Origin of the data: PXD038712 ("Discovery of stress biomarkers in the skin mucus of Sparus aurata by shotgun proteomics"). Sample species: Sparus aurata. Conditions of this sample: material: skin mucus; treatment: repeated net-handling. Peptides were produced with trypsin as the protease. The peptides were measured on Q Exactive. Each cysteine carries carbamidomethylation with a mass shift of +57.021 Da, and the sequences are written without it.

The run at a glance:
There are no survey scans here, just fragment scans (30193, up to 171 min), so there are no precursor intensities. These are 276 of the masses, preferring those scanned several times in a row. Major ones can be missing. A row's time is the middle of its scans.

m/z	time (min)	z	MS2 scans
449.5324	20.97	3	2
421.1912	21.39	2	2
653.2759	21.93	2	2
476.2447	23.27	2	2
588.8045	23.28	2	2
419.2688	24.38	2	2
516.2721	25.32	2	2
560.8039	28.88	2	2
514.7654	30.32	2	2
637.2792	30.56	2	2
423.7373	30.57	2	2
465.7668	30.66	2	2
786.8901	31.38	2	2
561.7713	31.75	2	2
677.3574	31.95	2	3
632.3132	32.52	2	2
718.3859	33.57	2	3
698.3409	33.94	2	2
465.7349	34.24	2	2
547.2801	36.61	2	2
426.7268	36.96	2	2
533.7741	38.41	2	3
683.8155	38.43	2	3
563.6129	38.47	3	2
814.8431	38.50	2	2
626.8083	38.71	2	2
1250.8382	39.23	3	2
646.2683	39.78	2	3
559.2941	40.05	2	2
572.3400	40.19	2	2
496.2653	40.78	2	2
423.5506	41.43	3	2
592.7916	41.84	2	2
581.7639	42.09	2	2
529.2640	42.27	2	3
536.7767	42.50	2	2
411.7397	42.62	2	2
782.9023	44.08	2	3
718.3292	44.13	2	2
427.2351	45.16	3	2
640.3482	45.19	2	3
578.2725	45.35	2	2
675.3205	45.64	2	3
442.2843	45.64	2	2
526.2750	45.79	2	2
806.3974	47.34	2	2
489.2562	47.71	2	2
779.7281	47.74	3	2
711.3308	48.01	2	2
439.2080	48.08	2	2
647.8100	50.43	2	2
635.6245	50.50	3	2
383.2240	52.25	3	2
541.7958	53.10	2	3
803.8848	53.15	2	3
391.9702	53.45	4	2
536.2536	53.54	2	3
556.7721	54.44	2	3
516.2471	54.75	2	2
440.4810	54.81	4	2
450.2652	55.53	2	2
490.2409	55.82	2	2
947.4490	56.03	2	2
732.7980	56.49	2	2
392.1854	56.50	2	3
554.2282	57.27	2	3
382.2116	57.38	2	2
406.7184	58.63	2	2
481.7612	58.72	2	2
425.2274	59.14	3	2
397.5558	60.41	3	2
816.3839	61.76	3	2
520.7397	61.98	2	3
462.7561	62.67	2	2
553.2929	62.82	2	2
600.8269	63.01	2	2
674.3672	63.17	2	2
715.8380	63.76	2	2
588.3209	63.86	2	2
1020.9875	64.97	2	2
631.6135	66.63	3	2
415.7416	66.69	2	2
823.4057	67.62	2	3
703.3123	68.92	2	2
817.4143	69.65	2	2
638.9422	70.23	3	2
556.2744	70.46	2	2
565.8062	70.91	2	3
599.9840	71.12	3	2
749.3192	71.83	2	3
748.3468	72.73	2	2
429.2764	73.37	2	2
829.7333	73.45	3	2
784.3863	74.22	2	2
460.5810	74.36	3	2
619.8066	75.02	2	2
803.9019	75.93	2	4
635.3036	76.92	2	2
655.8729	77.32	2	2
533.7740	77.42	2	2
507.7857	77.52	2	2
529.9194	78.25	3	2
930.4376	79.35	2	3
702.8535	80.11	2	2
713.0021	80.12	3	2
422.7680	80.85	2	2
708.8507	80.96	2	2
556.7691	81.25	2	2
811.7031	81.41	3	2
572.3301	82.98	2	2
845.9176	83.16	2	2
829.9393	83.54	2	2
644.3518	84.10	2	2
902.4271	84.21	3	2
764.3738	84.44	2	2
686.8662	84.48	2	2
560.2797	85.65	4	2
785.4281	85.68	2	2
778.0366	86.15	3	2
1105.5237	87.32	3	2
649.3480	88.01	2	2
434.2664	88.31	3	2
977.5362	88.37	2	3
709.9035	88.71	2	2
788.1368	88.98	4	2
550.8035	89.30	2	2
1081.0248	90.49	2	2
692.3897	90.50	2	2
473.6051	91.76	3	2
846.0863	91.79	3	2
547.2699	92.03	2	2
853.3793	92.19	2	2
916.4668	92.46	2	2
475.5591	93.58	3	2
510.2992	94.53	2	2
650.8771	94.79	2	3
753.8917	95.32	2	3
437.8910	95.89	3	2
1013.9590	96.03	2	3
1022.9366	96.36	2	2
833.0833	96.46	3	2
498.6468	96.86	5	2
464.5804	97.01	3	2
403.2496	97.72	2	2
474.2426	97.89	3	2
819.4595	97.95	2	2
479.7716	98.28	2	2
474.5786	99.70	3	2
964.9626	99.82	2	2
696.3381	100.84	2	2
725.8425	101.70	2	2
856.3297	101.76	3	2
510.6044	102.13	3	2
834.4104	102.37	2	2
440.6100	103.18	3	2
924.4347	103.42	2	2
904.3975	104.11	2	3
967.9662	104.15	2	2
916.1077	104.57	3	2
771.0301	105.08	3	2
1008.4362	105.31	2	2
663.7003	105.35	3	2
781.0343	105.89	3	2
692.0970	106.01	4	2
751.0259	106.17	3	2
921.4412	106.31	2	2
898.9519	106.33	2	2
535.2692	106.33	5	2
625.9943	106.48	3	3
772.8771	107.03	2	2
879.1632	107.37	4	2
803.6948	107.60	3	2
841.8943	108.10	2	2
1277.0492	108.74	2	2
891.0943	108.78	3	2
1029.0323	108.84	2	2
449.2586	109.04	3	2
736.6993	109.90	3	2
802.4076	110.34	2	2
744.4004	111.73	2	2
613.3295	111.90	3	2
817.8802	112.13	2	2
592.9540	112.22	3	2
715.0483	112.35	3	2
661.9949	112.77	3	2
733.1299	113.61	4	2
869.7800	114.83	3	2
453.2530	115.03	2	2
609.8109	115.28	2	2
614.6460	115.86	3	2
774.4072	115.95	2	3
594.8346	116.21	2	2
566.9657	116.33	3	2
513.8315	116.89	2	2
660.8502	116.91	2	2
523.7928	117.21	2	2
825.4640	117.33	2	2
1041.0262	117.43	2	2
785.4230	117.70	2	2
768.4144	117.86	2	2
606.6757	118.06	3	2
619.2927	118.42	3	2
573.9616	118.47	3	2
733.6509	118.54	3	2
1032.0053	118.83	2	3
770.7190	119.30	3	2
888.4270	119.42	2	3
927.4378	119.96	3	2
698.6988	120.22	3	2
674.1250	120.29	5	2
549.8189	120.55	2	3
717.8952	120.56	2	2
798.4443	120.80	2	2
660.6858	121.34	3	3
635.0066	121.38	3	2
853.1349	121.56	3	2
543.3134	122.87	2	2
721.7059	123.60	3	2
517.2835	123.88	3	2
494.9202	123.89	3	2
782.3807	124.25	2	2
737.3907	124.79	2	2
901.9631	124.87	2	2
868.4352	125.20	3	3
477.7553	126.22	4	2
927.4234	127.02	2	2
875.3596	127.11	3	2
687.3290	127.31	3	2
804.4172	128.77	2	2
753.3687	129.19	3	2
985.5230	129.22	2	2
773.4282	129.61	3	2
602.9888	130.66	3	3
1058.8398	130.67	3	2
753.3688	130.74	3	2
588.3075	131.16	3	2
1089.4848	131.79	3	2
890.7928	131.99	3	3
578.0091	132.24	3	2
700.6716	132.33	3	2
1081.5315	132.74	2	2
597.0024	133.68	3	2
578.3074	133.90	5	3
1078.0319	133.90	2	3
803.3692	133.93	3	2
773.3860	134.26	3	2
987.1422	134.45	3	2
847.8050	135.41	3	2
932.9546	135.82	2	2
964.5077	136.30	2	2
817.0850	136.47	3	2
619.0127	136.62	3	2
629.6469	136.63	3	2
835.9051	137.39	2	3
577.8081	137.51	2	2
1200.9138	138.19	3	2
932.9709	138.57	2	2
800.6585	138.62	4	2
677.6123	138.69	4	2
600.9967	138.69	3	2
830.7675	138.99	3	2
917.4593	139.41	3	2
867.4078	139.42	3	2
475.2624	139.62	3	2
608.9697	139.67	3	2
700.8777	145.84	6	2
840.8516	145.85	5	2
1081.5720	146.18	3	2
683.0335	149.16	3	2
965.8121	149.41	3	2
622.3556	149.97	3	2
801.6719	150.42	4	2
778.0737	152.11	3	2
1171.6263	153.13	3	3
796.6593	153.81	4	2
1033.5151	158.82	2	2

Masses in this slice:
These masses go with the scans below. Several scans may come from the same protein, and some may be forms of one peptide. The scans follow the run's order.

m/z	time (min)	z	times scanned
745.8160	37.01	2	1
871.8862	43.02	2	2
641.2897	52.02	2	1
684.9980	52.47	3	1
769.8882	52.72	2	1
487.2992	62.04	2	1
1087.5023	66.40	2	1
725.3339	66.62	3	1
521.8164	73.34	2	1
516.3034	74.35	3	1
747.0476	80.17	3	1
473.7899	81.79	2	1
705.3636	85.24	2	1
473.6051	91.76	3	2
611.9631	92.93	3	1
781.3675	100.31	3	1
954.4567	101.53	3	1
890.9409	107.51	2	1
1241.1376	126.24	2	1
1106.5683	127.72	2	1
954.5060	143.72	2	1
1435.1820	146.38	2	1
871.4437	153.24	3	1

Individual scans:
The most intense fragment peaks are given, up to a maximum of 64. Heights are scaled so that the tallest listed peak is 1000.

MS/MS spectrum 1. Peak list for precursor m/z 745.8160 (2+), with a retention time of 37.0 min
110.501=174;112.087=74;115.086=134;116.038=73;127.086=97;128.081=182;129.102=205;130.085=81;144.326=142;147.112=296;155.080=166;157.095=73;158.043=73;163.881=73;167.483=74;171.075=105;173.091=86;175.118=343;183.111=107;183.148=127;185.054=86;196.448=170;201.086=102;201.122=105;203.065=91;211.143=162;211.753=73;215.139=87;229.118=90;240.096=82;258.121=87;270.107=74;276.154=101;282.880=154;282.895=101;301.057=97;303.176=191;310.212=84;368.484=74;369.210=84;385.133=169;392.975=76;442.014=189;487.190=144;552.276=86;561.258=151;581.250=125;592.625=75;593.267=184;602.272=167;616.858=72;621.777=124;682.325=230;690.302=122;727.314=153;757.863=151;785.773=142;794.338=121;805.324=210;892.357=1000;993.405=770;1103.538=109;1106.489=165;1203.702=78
Peak labels:
112.09 → immonium R-NH3
175.12 → y1
203.07 → a2
270.11 → internal DGP
303.18 → y2
369.21 → internal GPLT
385.13 → b4
561.26 → y4
581.25 → b6-H2O
593.27 → y10-H2O++
602.27 → y10++
621.78 → y11-H2O++
690.30 → y5
805.32 → y6
892.36 → y7
993.41 → y8
1106.49 → y9
Leading candidate: DDGPLTSDEEEQR
Conf.: confident, 99%

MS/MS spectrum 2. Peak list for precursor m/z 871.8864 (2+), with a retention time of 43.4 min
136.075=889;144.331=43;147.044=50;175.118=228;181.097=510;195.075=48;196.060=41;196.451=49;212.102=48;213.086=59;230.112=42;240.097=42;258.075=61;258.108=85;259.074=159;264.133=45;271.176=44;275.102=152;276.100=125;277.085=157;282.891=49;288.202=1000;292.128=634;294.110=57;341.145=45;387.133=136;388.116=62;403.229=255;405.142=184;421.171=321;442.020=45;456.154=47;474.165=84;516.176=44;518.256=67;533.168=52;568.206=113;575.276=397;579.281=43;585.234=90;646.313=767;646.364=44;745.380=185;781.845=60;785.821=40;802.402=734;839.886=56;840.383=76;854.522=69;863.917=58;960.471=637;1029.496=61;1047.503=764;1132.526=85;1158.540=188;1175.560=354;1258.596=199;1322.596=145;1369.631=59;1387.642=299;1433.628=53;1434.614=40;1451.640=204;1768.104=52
Peak labels:
136.08 → immonium Y
175.12 → y1
230.11 → internal QE-CO
240.10 → internal QE-H2O
258.11 → internal QE
259.07 → internal EM[Oxidation]-H2O
264.13 → a2
271.18 → y2-NH3
275.10 → b2-NH3
276.10 → internal M[Oxidation]Q
277.09 → internal EM[Oxidation]
288.20 → y2
292.13 → b2
387.13 → internal QEM[Oxidation]-H2O
403.23 → y3
405.14 → internal QEM[Oxidation]
421.17 → b3
518.26 → y4
568.21 → b4
575.28 → y5
579.28 → y12-H2O++
646.31 → y6
745.38 → y7
781.85 → y15-NH3++
802.40 → y8
839.89 → precursor-CH4SO++
840.38 → precursor-CH4SO++ M+1
960.47 → y10
1029.50 → y11-H2O
1047.50 → y11
1158.54 → y12-NH3
1175.56 → y12
1258.60 → y13-CH4SO
1322.60 → y13
1387.64 → y14-CH4SO
1433.63 → y14-H2O
1434.61 → y14-NH3
1451.64 → y14
Leading candidate: YQEM[Oxidation]QSSAGVAGDDLR
Conf.: confident, 99%

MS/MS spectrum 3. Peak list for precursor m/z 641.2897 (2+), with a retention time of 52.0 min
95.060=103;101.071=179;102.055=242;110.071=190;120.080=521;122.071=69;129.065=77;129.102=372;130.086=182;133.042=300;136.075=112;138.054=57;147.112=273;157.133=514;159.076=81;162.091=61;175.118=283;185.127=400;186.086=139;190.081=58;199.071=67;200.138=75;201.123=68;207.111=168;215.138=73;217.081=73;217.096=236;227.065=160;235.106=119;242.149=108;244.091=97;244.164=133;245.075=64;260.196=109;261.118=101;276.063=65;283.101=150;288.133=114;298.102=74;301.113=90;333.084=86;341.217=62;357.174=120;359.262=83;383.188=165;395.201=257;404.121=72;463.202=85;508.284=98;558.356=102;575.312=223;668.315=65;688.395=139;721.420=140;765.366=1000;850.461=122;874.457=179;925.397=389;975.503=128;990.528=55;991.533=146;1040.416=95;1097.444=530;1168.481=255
Peak labels:
101.07 → internal AG-CO
129.07 → internal AG
133.04 → immonium C(cam)
136.08 → immonium Y
157.13 → a2
175.12 → y1
185.13 → b2
242.15 → b3
244.09 → internal AGD
276.06 → internal DC
333.08 → internal GDC
357.17 → b4
383.19 → y6++
395.20 → y3
404.12 → internal AGDC
463.20 → y7++
508.28 → y4
668.32 → y5
765.37 → y6
925.40 → y7
1040.42 → y8
1097.44 → y9
1168.48 → y10
Leading candidate: IAGDCPCLGYR
Conf.: confident, 99%
Further peaks fit a co-eluting peptide: EDGQEYAQVIK/2 at m/z 640.31, with y1 147.11, b2 245.08, y2 260.20, y3 359.26, y5 558.36, y6 721.42, y7 850.46

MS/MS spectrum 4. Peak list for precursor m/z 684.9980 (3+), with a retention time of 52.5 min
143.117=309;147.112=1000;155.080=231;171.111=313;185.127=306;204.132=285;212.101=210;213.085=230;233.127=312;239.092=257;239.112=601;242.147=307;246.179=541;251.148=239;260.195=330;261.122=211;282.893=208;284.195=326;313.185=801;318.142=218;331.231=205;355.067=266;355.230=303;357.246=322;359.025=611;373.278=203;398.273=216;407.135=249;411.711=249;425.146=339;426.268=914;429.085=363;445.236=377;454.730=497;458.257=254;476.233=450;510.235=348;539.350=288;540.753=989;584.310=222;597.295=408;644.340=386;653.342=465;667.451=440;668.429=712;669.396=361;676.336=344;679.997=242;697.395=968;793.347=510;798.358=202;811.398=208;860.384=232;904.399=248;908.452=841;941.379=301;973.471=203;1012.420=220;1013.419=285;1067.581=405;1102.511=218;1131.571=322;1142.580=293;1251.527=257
Peak labels:
147.11 → y1
246.18 → y2
411.71 → b8++
458.26 → y4
476.23 → b9++
540.75 → b10++
597.30 → b11++
798.36 → b14++
860.38 → y7
904.40 → b16++
973.47 → y8
1102.51 → y9
Leading candidate: DRGIVGSHEELCQNPDVK
Conf.: probable, 90%
Further peaks fit a co-eluting peptide: GILAADESTGTM[Oxidation]GK/2 at m/z 683.83, with b2 171.11, y2 204.13, b3 284.20, b4 355.23, b5 426.27, y9 941.38, y10 1012.42

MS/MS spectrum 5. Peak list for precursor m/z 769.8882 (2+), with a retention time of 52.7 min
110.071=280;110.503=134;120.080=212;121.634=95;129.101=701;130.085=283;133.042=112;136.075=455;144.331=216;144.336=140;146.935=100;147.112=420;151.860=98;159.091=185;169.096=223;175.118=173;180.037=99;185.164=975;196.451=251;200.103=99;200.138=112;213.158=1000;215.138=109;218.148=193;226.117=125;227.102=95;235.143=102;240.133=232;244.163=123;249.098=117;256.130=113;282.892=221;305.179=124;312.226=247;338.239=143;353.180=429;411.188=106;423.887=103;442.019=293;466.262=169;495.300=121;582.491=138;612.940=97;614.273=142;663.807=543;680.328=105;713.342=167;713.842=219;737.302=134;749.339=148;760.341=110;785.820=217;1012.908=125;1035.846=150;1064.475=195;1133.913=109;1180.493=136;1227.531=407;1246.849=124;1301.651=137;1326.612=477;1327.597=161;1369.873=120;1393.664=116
Peak labels:
129.10 → y1-H2O
130.09 → y1-NH3
136.08 → immonium Y
147.11 → y1
185.16 → a2
213.16 → b2
312.23 → b3
614.27 → y10++
663.81 → y11++
713.34 → y12++
713.84 → y12++ M+1
749.34 → y6
1064.48 → y9
1227.53 → y10
1326.61 → y11
Leading candidate: IVVYSLDRSDEDK
Conf.: confident, 99%

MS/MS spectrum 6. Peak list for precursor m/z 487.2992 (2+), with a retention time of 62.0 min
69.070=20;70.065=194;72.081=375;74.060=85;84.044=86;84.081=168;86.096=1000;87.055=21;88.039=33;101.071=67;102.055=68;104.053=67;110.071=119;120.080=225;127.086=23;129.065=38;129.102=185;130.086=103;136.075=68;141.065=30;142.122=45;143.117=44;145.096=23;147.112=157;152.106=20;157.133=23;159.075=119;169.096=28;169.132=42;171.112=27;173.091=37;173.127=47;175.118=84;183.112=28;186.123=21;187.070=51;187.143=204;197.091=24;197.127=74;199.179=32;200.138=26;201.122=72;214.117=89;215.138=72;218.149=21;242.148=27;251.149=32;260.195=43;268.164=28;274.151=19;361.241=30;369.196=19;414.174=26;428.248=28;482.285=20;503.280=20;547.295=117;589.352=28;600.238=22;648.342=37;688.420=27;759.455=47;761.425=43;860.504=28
Peak labels:
72.08 → immonium V
74.06 → immonium T
84.04 → immonium E-H2O
84.08 → immonium K-NH3
86.10 → immonium L/I
102.06 → immonium E
129.10 → y1-H2O
130.09 → y1-NH3
143.12 → internal AV-CO
145.10 → internal TA-CO
147.11 → y1
171.11 → internal AV
173.09 → internal TA
173.13 → internal VT-CO
183.11 → internal VT-H2O
187.14 → a2
197.13 → b2-H2O
201.12 → internal VT
215.14 → b2
260.20 → y2
268.16 → b3-H2O
361.24 → y3
589.35 → y5
688.42 → y6
759.46 → y7
860.50 → y8
Leading candidate: LTAVEVTLK
Conf.: confident, 99%

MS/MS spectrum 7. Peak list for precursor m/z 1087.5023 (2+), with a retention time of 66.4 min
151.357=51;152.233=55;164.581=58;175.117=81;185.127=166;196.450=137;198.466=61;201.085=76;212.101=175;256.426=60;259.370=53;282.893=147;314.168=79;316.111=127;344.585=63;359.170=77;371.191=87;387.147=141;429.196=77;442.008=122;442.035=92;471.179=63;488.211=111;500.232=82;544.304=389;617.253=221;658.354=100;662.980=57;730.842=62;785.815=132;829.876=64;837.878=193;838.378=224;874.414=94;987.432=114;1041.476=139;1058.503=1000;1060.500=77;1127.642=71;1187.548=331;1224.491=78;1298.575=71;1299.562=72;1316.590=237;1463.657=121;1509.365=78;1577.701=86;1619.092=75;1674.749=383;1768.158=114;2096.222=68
Peak labels:
185.13 → b2
201.09 → internal AE
212.10 → internal PN
314.17 → b3
316.11 → internal AED
359.17 → internal PNF
387.15 → internal AEDA
429.20 → b4
488.21 → internal PNFE
500.23 → b5
544.30 → y5
617.25 → internal PNFEE
658.35 → y6
837.88 → y15++
838.38 → y15++ M+1
874.41 → y8
987.43 → b9
1041.48 → y10-NH3
1058.50 → y10
1187.55 → y11
1298.58 → y12-H2O
1299.56 → y12-NH3
1316.59 → y12
1463.66 → y13
1577.70 → y14
1674.75 → y15
Leading candidate: LAEDAPNFEEPSSENPATQK
Conf.: confident, 99%

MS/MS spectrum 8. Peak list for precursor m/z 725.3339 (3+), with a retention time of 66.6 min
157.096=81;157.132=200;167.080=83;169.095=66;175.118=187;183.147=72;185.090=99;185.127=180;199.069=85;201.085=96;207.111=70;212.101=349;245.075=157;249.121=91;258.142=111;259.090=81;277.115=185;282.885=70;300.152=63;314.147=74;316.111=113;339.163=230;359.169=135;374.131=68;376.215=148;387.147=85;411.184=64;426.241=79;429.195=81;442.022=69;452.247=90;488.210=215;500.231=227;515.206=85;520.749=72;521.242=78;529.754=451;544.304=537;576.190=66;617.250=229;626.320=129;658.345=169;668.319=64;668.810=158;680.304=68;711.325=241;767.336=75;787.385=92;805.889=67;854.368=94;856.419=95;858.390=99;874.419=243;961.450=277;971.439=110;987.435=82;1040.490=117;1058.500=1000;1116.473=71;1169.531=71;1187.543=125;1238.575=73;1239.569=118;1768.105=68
Same neutral mass as scan 7, at another charge and at about the same time. Recurring here: that scan's b4, b5, b9, y5, y6, y8, y10 and y11.
Peak labels:
157.10 → internal PS-CO
157.13 → a2
167.08 → internal PS-H2O
169.10 → internal AP
185.09 → internal PS
185.13 → b2
201.09 → internal AE
212.10 → internal PN
245.08 → internal ED
249.12 → internal FE-CO
258.14 → y2-NH3
259.09 → internal EE
277.12 → internal FE
316.11 → internal AED
359.17 → internal PNF
376.22 → y3
387.15 → internal AEDA
411.18 → b4-H2O
429.20 → b4
488.21 → internal PNFE
500.23 → b5
515.21 → internal PSSEN
520.75 → y10-H2O++
521.24 → y10-NH3++
529.75 → y10++
544.30 → y5
617.25 → internal PNFEE
658.35 → y6
711.33 → b7
787.39 → y7
858.39 → b8
874.42 → y8
961.45 → y9
987.44 → b9
1040.49 → y10-H2O
1058.50 → y10
1116.47 → b10
1169.53 → y11-H2O
1187.54 → y11
Leading candidate: LAEDAPNFEEPSSENPATQK
Conf.: confident, 99%

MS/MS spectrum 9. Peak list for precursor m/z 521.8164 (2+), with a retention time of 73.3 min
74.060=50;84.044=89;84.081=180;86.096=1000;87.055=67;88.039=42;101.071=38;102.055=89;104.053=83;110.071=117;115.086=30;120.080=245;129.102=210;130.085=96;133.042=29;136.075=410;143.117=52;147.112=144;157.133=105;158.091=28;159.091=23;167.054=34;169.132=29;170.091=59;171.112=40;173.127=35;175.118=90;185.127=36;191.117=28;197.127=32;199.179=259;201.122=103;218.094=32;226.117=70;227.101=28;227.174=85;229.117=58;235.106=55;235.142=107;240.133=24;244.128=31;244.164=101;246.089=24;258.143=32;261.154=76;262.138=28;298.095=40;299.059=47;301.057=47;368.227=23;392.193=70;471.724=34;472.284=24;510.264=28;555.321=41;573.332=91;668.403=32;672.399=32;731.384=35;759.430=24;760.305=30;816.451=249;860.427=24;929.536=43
Peak labels:
74.06 → immonium T
86.10 → immonium L/I
158.09 → y1-NH3
175.12 → y1
199.18 → a2
226.12 → internal GSV-H2O
227.17 → b2
240.13 → internal LGS-H2O
244.13 → internal GSV
258.14 → internal LGS
368.23 → y3-NH3
472.28 → y4
555.32 → y5-H2O
573.33 → y5
672.40 → y6
759.43 → y7
816.45 → y8
929.54 → y9
Leading candidate: ILGSVTSPLR
Conf.: confident, 99%

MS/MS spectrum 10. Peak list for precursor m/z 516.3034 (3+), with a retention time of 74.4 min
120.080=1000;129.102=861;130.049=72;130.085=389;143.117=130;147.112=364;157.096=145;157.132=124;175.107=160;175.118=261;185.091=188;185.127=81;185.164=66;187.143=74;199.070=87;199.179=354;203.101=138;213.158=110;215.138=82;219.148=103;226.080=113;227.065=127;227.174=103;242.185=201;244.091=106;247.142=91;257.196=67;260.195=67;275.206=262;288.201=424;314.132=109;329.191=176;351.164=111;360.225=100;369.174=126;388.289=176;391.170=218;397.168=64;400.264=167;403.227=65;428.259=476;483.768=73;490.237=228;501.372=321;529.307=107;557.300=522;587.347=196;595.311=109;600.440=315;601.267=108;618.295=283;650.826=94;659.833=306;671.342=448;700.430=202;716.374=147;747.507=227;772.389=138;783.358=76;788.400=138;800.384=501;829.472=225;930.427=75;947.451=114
Peak labels:
120.08 → immonium F
129.10 → y1-H2O
130.09 → y1-NH3
147.11 → y1
185.16 → internal VL-CO
199.18 → internal LL-CO
213.16 → internal VL
219.15 → internal FV-CO
226.08 → internal EN-H2O
227.17 → internal LL
242.19 → internal LK
244.09 → internal EN
247.14 → internal FV
257.20 → y2-H2O
275.21 → y2
329.19 → b3
360.23 → internal FVL
388.29 → y3
400.26 → a4
428.26 → b4
501.37 → y4
529.31 → a5
557.30 → b5
600.44 → y5
671.34 → b6
747.51 → y6
772.39 → a7
783.36 → b7-NH3
800.38 → b7
930.43 → b8-NH3
947.45 → b8
Leading candidate: RATVENEFVLLKK
Conf.: confident, 99%

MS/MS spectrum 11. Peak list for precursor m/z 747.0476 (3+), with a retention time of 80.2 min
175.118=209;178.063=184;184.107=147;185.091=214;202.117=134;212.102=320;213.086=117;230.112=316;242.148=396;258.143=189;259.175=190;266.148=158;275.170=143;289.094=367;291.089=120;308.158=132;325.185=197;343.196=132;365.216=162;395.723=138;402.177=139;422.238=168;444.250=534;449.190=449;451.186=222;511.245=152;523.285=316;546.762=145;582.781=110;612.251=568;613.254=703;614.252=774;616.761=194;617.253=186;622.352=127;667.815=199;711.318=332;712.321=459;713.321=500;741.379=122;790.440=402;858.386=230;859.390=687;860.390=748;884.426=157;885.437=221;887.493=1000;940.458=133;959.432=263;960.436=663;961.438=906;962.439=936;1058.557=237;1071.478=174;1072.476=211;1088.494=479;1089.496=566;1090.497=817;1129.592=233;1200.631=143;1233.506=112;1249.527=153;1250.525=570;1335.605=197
Peak labels: no assignments
Leading candidate: not identified

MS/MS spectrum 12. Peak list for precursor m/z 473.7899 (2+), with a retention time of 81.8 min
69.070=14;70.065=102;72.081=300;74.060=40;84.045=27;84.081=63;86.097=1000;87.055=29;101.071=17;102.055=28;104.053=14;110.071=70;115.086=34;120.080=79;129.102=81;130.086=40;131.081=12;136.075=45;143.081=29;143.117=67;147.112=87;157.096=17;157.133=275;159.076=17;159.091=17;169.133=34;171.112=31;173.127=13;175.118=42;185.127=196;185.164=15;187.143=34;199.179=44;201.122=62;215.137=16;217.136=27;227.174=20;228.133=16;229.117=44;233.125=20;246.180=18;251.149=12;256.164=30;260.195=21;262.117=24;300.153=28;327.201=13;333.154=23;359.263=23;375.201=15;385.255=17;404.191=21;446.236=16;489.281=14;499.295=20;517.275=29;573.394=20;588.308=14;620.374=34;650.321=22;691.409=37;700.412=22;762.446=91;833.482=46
Peak labels:
72.08 → immonium V
84.08 → immonium K-NH3
86.10 → immonium L/I
87.06 → immonium N
115.09 → internal AA-CO
120.08 → immonium F
129.10 → y1-H2O
130.09 → y1-NH3
143.08 → internal AA
147.11 → y1
157.13 → a2
185.13 → b2
228.13 → internal NL
246.18 → y2
256.16 → b3
262.12 → internal FN
327.20 → b4
333.15 → internal AFN
359.26 → y3
375.20 → internal FNL
404.19 → internal AAFN
446.24 → internal AFNL
588.31 → b6
620.37 → y5
691.41 → y6
762.45 → y7
833.48 → y8
Leading candidate: LAAAFNLVK
Conf.: confident, 99%

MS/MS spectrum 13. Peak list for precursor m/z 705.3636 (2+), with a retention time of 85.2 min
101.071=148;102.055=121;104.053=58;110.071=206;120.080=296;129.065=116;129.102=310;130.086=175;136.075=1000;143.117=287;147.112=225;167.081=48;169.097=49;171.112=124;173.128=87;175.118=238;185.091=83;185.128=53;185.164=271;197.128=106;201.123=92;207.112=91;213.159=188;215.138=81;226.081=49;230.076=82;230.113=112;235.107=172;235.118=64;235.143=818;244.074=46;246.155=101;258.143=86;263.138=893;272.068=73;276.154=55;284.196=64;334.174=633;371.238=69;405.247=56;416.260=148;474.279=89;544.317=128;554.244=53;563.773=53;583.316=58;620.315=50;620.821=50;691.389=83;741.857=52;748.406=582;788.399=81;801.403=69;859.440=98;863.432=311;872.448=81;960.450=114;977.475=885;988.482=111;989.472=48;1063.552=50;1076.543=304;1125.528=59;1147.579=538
Peak labels:
101.07 → immonium Q
120.08 → immonium F
136.08 → immonium Y
143.12 → internal AV-CO
171.11 → internal AV
175.12 → y1
185.13 → internal LA
207.11 → internal YA-CO
230.08 → internal ND
235.11 → internal YA
235.14 → a2
246.16 → y2
263.14 → b2
334.17 → b3
416.26 → y4
544.32 → y5
691.39 → y6
748.41 → y7
863.43 → y8
960.45 → y9-NH3
977.48 → y9
1076.54 → y10
1147.58 → y11
Leading candidate: VYAVNDGFQGLAR
Conf.: confident, 99%

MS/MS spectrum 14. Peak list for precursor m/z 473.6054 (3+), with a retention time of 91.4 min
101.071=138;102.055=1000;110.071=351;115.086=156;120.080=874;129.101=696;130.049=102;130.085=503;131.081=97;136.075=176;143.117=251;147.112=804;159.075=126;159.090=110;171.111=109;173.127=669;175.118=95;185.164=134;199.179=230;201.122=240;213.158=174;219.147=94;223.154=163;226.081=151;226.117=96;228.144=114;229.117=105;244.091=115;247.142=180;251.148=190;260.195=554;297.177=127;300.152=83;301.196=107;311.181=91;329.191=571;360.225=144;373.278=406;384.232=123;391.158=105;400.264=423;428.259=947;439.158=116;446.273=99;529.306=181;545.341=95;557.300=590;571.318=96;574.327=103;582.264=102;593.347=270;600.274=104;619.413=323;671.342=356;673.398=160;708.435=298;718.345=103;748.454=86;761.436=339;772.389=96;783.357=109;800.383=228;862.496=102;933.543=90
Compared with scan 10, the neutral mass is about 128.09 Da lighter. Recurring here: that scan's b3, b4, b5, b6, b7 and y1. Shifted by that mass: that scan's y3 to 260.20 (y2 here), y4 to 373.28 (y3 here), y6 to 619.41 (y5 here).
Peak labels:
102.06 → immonium E
120.08 → immonium F
129.10 → y1-H2O
130.09 → y1-NH3
147.11 → y1
173.13 → internal TV-CO
185.16 → internal VL-CO
201.12 → internal TV
213.16 → internal VL
219.15 → internal FV-CO
226.08 → internal EN-H2O
228.14 → b2
229.12 → internal VE
244.09 → internal EN
247.14 → internal FV
260.20 → y2
301.20 → a3
311.18 → b3-H2O
329.19 → b3
360.23 → internal FVL
373.28 → y3
391.16 → internal NEF
400.26 → a4
428.26 → b4
529.31 → a5
557.30 → b5
619.41 → y5
671.34 → b6
748.45 → y6
772.39 → a7
783.36 → b7-NH3
800.38 → b7
862.50 → y7
Leading candidate: RATVENEFVLLK
Conf.: confident, 99%

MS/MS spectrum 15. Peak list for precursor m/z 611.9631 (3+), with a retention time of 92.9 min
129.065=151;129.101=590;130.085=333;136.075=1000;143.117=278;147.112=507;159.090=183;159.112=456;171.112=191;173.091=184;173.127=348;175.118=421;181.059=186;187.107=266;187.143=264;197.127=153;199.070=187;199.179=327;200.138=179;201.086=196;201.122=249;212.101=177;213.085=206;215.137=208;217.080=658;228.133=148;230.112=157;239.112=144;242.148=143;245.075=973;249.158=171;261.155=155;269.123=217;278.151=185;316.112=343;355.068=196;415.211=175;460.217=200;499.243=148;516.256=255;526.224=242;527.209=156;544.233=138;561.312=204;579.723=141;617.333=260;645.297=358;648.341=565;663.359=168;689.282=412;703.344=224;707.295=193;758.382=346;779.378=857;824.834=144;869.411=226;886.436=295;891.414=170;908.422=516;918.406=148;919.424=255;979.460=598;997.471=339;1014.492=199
Peak labels:
129.10 → y1-H2O
130.09 → y1-NH3
136.08 → immonium Y
147.11 → y1
269.12 → b3-H2O
278.15 → y2
415.21 → y3
499.24 → y8-NH3++
516.26 → y4
526.22 → b5-H2O
527.21 → b5-NH3
544.23 → b5
645.30 → y5
689.28 → b6-H2O
707.30 → b6
758.38 → y6
869.41 → y7-NH3
886.44 → y7
997.47 → y8-NH3
1014.49 → y8
Leading candidate: QGTQEYIQQLETHMK
Conf.: probable, 95%
Lower-ranked matches: QTGQEYIQQLETHMK (unlikely, 5%)

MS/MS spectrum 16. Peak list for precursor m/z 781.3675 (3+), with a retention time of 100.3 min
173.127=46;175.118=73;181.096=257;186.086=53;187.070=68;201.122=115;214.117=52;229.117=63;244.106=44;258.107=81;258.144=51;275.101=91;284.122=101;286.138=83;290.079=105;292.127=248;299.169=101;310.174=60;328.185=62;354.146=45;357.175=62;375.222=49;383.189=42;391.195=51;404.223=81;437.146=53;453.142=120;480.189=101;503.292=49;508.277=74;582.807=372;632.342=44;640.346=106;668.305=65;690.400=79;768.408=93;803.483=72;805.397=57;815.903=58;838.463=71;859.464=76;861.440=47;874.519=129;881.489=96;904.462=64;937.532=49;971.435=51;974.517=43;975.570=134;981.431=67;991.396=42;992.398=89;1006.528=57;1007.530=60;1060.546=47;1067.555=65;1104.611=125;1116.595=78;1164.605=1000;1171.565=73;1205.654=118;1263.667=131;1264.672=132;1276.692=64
Peak labels:
175.12 → y1
275.10 → b2-NH3
284.12 → internal PGE
292.13 → b2
383.19 → internal VPGE
404.22 → y3
437.15 → internal FCE
453.14 → internal CEY
503.29 → y4
582.81 → y10++
632.34 → y11++
640.35 → y5
768.41 → y6
881.49 → y7
1067.56 → y9
1164.61 → y10
1263.67 → y11
1264.67 → y11 M+1
Leading candidate: YQTSFCEYVPGEIQHVTQR
Conf.: confident, 99%
Further peaks fit a co-eluting peptide: VGEATETALTTLVEK/2 at m/z 781.42, with b3 286.14, b4 357.18, y3 375.22, y6 690.40, y7 803.48, y8 874.52, y9 975.57, y10 1104.61, y11 1205.65, y12 1276.69

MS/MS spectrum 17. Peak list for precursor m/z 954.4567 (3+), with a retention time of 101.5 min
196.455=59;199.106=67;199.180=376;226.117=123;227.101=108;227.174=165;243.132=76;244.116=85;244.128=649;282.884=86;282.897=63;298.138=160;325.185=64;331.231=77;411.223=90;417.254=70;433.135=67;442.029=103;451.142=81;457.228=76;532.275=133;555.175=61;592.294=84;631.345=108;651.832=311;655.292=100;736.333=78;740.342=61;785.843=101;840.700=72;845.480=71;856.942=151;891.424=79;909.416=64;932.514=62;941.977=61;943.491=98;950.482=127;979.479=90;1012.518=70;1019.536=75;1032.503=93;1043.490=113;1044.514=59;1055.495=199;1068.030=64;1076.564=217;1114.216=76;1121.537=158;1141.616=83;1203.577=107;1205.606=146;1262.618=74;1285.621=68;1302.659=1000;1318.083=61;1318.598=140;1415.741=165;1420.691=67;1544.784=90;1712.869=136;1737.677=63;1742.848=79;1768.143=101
Peak labels:
199.11 → internal EP-CO
199.18 → a2
227.10 → internal EP
227.17 → b2
243.13 → internal EL
298.14 → internal EPA
411.22 → internal PAEL
417.25 → y3
451.14 → internal DDYG
457.23 → b4
532.28 → y4
631.35 → y5
651.83 → y12++
845.48 → y7
856.94 → y16++
932.51 → y8
1019.54 → y9
1043.49 → y19++
1076.56 → y10
1121.54 → y21++
1205.61 → y11
1285.62 → y12-NH3
1302.66 → y12
1318.08 → y24++
1415.74 → y13
1544.78 → y14
1712.87 → y16
Leading candidate: LIDDYGVEDEPAELPEGSSLTVDNKR
Conf.: confident, 99%

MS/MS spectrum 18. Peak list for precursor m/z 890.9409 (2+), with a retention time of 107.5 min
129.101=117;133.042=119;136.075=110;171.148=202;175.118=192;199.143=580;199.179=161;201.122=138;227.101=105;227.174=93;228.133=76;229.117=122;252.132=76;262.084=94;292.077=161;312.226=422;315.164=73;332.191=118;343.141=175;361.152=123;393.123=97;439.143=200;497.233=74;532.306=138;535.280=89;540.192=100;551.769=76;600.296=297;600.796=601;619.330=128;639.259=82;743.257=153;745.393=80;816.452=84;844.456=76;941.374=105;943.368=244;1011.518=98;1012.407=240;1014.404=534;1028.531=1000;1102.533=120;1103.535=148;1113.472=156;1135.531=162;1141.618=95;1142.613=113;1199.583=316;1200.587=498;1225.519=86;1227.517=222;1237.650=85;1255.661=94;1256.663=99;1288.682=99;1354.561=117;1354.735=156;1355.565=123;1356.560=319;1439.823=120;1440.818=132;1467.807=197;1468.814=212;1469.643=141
Peak labels:
129.10 → y1-H2O
133.04 → immonium C(cam)
201.12 → b2
315.16 → y3-NH3
332.19 → y3
343.14 → b3-H2O
361.15 → b3
532.31 → y5
639.26 → b5
816.45 → y8
1028.53 → y10
1141.62 → y11
1142.61 → y11 M+1
1288.68 → y12
Leading candidate: VTCMFIPDGQVSLNAK picked at isotope +1
Conf.: confident, 99%

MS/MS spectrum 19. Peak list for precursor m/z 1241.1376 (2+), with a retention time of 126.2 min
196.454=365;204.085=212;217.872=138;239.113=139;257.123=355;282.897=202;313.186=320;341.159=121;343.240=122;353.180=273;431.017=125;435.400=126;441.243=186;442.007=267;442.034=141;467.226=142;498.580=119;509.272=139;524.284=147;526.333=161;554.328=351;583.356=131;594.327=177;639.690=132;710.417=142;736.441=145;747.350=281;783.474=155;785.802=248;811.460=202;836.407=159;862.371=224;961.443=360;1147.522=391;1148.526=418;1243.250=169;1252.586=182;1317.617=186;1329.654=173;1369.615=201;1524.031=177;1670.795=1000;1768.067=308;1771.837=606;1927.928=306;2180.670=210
Peak labels:
257.12 → internal QQ
313.19 → b3
441.24 → b4
524.28 → internal PQQAV
526.33 → a5
554.33 → b5
594.33 → b6-NH3
710.42 → b7
747.35 → y7
783.47 → a8
811.46 → b8
862.37 → y8
961.44 → y9
1147.52 → y10
1148.53 → y10 M+1
1317.62 → y12
1670.80 → y15
1771.84 → y16
1927.93 → y18
Leading candidate: ALQQLGVTPQQAVWVDAEEDGVK
Conf.: probable, 90%

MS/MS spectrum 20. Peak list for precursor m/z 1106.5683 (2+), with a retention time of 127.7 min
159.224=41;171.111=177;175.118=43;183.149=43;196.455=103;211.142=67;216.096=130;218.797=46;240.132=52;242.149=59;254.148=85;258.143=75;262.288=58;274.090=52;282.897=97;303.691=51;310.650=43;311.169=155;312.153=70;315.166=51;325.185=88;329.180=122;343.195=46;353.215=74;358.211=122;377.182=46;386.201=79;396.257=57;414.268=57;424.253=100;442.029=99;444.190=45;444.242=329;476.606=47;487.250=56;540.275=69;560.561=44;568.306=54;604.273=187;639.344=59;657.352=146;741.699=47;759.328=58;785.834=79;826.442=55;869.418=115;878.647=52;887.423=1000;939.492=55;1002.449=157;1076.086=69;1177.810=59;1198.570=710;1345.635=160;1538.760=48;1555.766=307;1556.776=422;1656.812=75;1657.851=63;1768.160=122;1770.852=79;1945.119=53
Peak labels:
171.11 → b2
183.15 → internal PL-CO
211.14 → internal PL
216.10 → internal NT
242.15 → b3
258.14 → y2-H2O
311.17 → b4-H2O
312.15 → internal PVD
315.17 → internal SLN
329.18 → b4
358.21 → internal PLF
386.20 → internal ASLN
424.25 → b5-H2O
444.19 → internal PSVC
444.24 → y4
604.27 → y5
639.34 → b7-H2O
657.35 → b7
869.42 → y8-H2O
887.42 → y8
1002.45 → y9
1198.57 → y11
1345.64 → y12
1555.77 → y14
1556.78 → y14 M+1
1656.81 → y15
1770.85 → y16
Leading candidate: AVASLNTPLFPVDPSVCPAEK
Conf.: confident, 99%

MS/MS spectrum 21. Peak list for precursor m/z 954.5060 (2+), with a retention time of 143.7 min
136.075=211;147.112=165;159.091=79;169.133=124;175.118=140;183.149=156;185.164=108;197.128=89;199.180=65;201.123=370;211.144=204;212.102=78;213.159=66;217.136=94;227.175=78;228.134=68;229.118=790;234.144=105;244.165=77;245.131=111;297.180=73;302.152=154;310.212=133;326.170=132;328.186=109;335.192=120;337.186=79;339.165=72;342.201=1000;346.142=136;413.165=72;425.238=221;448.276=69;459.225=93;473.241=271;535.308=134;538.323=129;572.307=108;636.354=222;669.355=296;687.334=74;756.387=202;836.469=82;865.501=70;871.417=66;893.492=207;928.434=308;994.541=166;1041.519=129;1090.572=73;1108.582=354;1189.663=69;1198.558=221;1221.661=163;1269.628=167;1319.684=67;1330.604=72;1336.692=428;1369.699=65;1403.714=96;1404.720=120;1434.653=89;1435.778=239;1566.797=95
Peak labels:
147.11 → y1
199.18 → internal LL-CO
201.12 → a2
217.14 → internal LM-CO
227.18 → internal LL
228.13 → internal IN
229.12 → b2
234.14 → y2
245.13 → internal LM
328.19 → internal VDI
335.19 → y3
342.20 → b3
346.14 → internal MVD
448.28 → y4
459.23 → internal LMVD
473.24 → b4
535.31 → y5
572.31 → b5
636.35 → y6
687.33 → b6
836.47 → y8
893.49 → y9
994.54 → y10
1090.57 → y11-H2O
1108.58 → y11
1221.66 → y12
1336.69 → y13
1566.80 → y15
Leading candidate: DLLMVDINTGSITSLTSK
Conf.: confident, 99%

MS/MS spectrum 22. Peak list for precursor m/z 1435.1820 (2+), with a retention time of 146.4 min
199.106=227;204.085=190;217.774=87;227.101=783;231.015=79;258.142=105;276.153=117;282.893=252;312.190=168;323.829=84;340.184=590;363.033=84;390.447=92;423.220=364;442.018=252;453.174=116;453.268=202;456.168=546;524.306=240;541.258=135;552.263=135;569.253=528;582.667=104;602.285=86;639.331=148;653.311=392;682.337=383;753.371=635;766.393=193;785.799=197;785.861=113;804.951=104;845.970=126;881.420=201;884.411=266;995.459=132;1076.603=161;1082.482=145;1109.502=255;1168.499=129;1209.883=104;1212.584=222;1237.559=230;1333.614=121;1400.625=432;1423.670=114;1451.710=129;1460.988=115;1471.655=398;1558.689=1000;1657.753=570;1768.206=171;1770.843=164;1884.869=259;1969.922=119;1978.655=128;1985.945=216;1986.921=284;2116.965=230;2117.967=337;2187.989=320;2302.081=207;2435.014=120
Peak labels:
199.11 → internal PE-CO
227.10 → internal PE
258.14 → y2-H2O
276.15 → y2
340.18 → internal PEI
423.22 → y3
453.27 → internal PEIL
456.17 → b4
524.31 → internal PEILA
541.26 → a5
552.26 → y4
569.25 → b5
653.31 → y5
682.34 → b6
753.37 → b7
766.39 → y6
881.42 → y7
884.41 → b8
995.46 → y8
1082.48 → b10-NH3
1109.50 → y9
1212.58 → b11
1237.56 → y10
1400.63 → y11
1451.71 → b14-H2O
1471.66 → y12
1558.69 → y13
1657.75 → y14
1770.84 → y15
1884.87 → y16
1985.95 → y17
2116.97 → y18
2117.97 → y18 M+1
2187.99 → y19
Leading candidate: NDPEILAMTNLVSAYQNNDITEFEK
Conf.: confident, 99%

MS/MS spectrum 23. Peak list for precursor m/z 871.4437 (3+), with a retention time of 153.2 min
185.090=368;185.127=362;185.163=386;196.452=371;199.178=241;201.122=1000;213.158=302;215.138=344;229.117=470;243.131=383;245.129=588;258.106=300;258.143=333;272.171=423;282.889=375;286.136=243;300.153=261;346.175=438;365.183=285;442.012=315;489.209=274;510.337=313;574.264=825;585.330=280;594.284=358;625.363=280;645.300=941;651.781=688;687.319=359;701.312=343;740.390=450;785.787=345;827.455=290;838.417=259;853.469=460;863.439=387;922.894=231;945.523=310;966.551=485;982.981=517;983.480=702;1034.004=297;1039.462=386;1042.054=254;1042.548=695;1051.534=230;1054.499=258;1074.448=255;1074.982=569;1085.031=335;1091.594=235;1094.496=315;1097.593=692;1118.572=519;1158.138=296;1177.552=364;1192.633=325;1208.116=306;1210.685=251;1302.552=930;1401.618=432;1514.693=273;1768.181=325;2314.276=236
Peak labels: no assignments
Leading candidate: no peptide assigned

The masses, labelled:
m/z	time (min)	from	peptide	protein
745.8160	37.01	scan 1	DDGPLTSDEEEQR	EIF4G2
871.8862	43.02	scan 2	YQEM[Oxidation]QSSAGVAGDDLR	Keratin 5 (A0A671UA90) (or a close relative)
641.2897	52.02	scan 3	IAGDCPCLGYR	acsl2
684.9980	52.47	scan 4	DRGIVGSHEELCQNPDVK	acsl2
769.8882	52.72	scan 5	IVVYSLDRSDEDK	EIF4G2
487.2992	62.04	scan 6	LTAVEVTLK	EDC4
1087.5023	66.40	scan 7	LAEDAPNFEEPSSENPATQK	EIF4G2
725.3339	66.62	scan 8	LAEDAPNFEEPSSENPATQK	EIF4G2
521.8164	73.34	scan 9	ILGSVTSPLR	acsl2
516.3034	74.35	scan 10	RATVENEFVLLKK	Keratin 5 (A0A671UA90) (or a close relative)
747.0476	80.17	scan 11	unassigned	-
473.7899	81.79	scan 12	LAAAFNLVK	PFKL
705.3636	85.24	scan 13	VYAVNDGFQGLAR	PFKL
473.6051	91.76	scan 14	RATVENEFVLLK	Keratin 5 (A0A671UA90) (or a close relative)
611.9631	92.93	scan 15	QGTQEYIQQLETHMK	EDC4
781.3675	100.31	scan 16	YQTSFCEYVPGEIQHVTQR	PFKL
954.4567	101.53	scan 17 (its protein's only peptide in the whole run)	LIDDYGVEDEPAELPEGSSLTVDNKR	PURA (rests on one peptide)
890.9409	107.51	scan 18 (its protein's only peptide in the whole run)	VTCMFIPDGQVSLNAK picked at isotope +1	TXNIP (rests on one peptide)
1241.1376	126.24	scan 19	ALQQLGVTPQQAVWVDAEEDGVK	Epoxide hydrolase 2, cytoplasmic (A0A671Z0Y3)
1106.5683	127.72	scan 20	AVASLNTPLFPVDPSVCPAEK	a variant or close relative of Epoxide hydrolase 2, cytoplasmic (A0A671Z0Y3)
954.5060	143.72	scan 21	DLLMVDINTGSITSLTSK	apeh
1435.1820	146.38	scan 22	NDPEILAMTNLVSAYQNNDITEFEK	COPS2
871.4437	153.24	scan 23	unassigned	-

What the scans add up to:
- Scans 1, 5, 7 and 8: 3 peptides of Eukaryotic translation initiation factor 4 gamma 2 (EIF4G2, A0A671XJ53). These scans cover residues 163-182, 212-224 and 602-614 of its 923 residues.
- Scans 2, 10 and 14: 3 peptides of Keratin 5 (LOC115584555, A0A671UA90). These scans cover residues 253-265 and 353-368 of its 561 residues.
- Scans 3, 4 and 9: 3 peptides of Long-chain-fatty-acid--CoA ligase (acsl2, A0A671VFU4). These scans cover residues 120-130, 395-404 and 632-649 of its 716 residues.
- Scans 6 and 15: 2 peptides of Enhancer of mRNA-decapping protein 4 (EDC4, A0A671V9L7). These scans cover residues 1069-1077 and 1138-1152 of its 1393 residues.
- Scans 12, 13 and 16: 3 peptides of ATP-dependent 6-phosphofructokinase (PFKL, A0A671Z490). These scans cover residues 105-113, 434-446 and 756-774 of its 782 residues.
- Scans 19 and 20: 2 peptides of Epoxide hydrolase 2, cytoplasmic (LOC115577027, A0A671Z0Y3) or of its close relatives.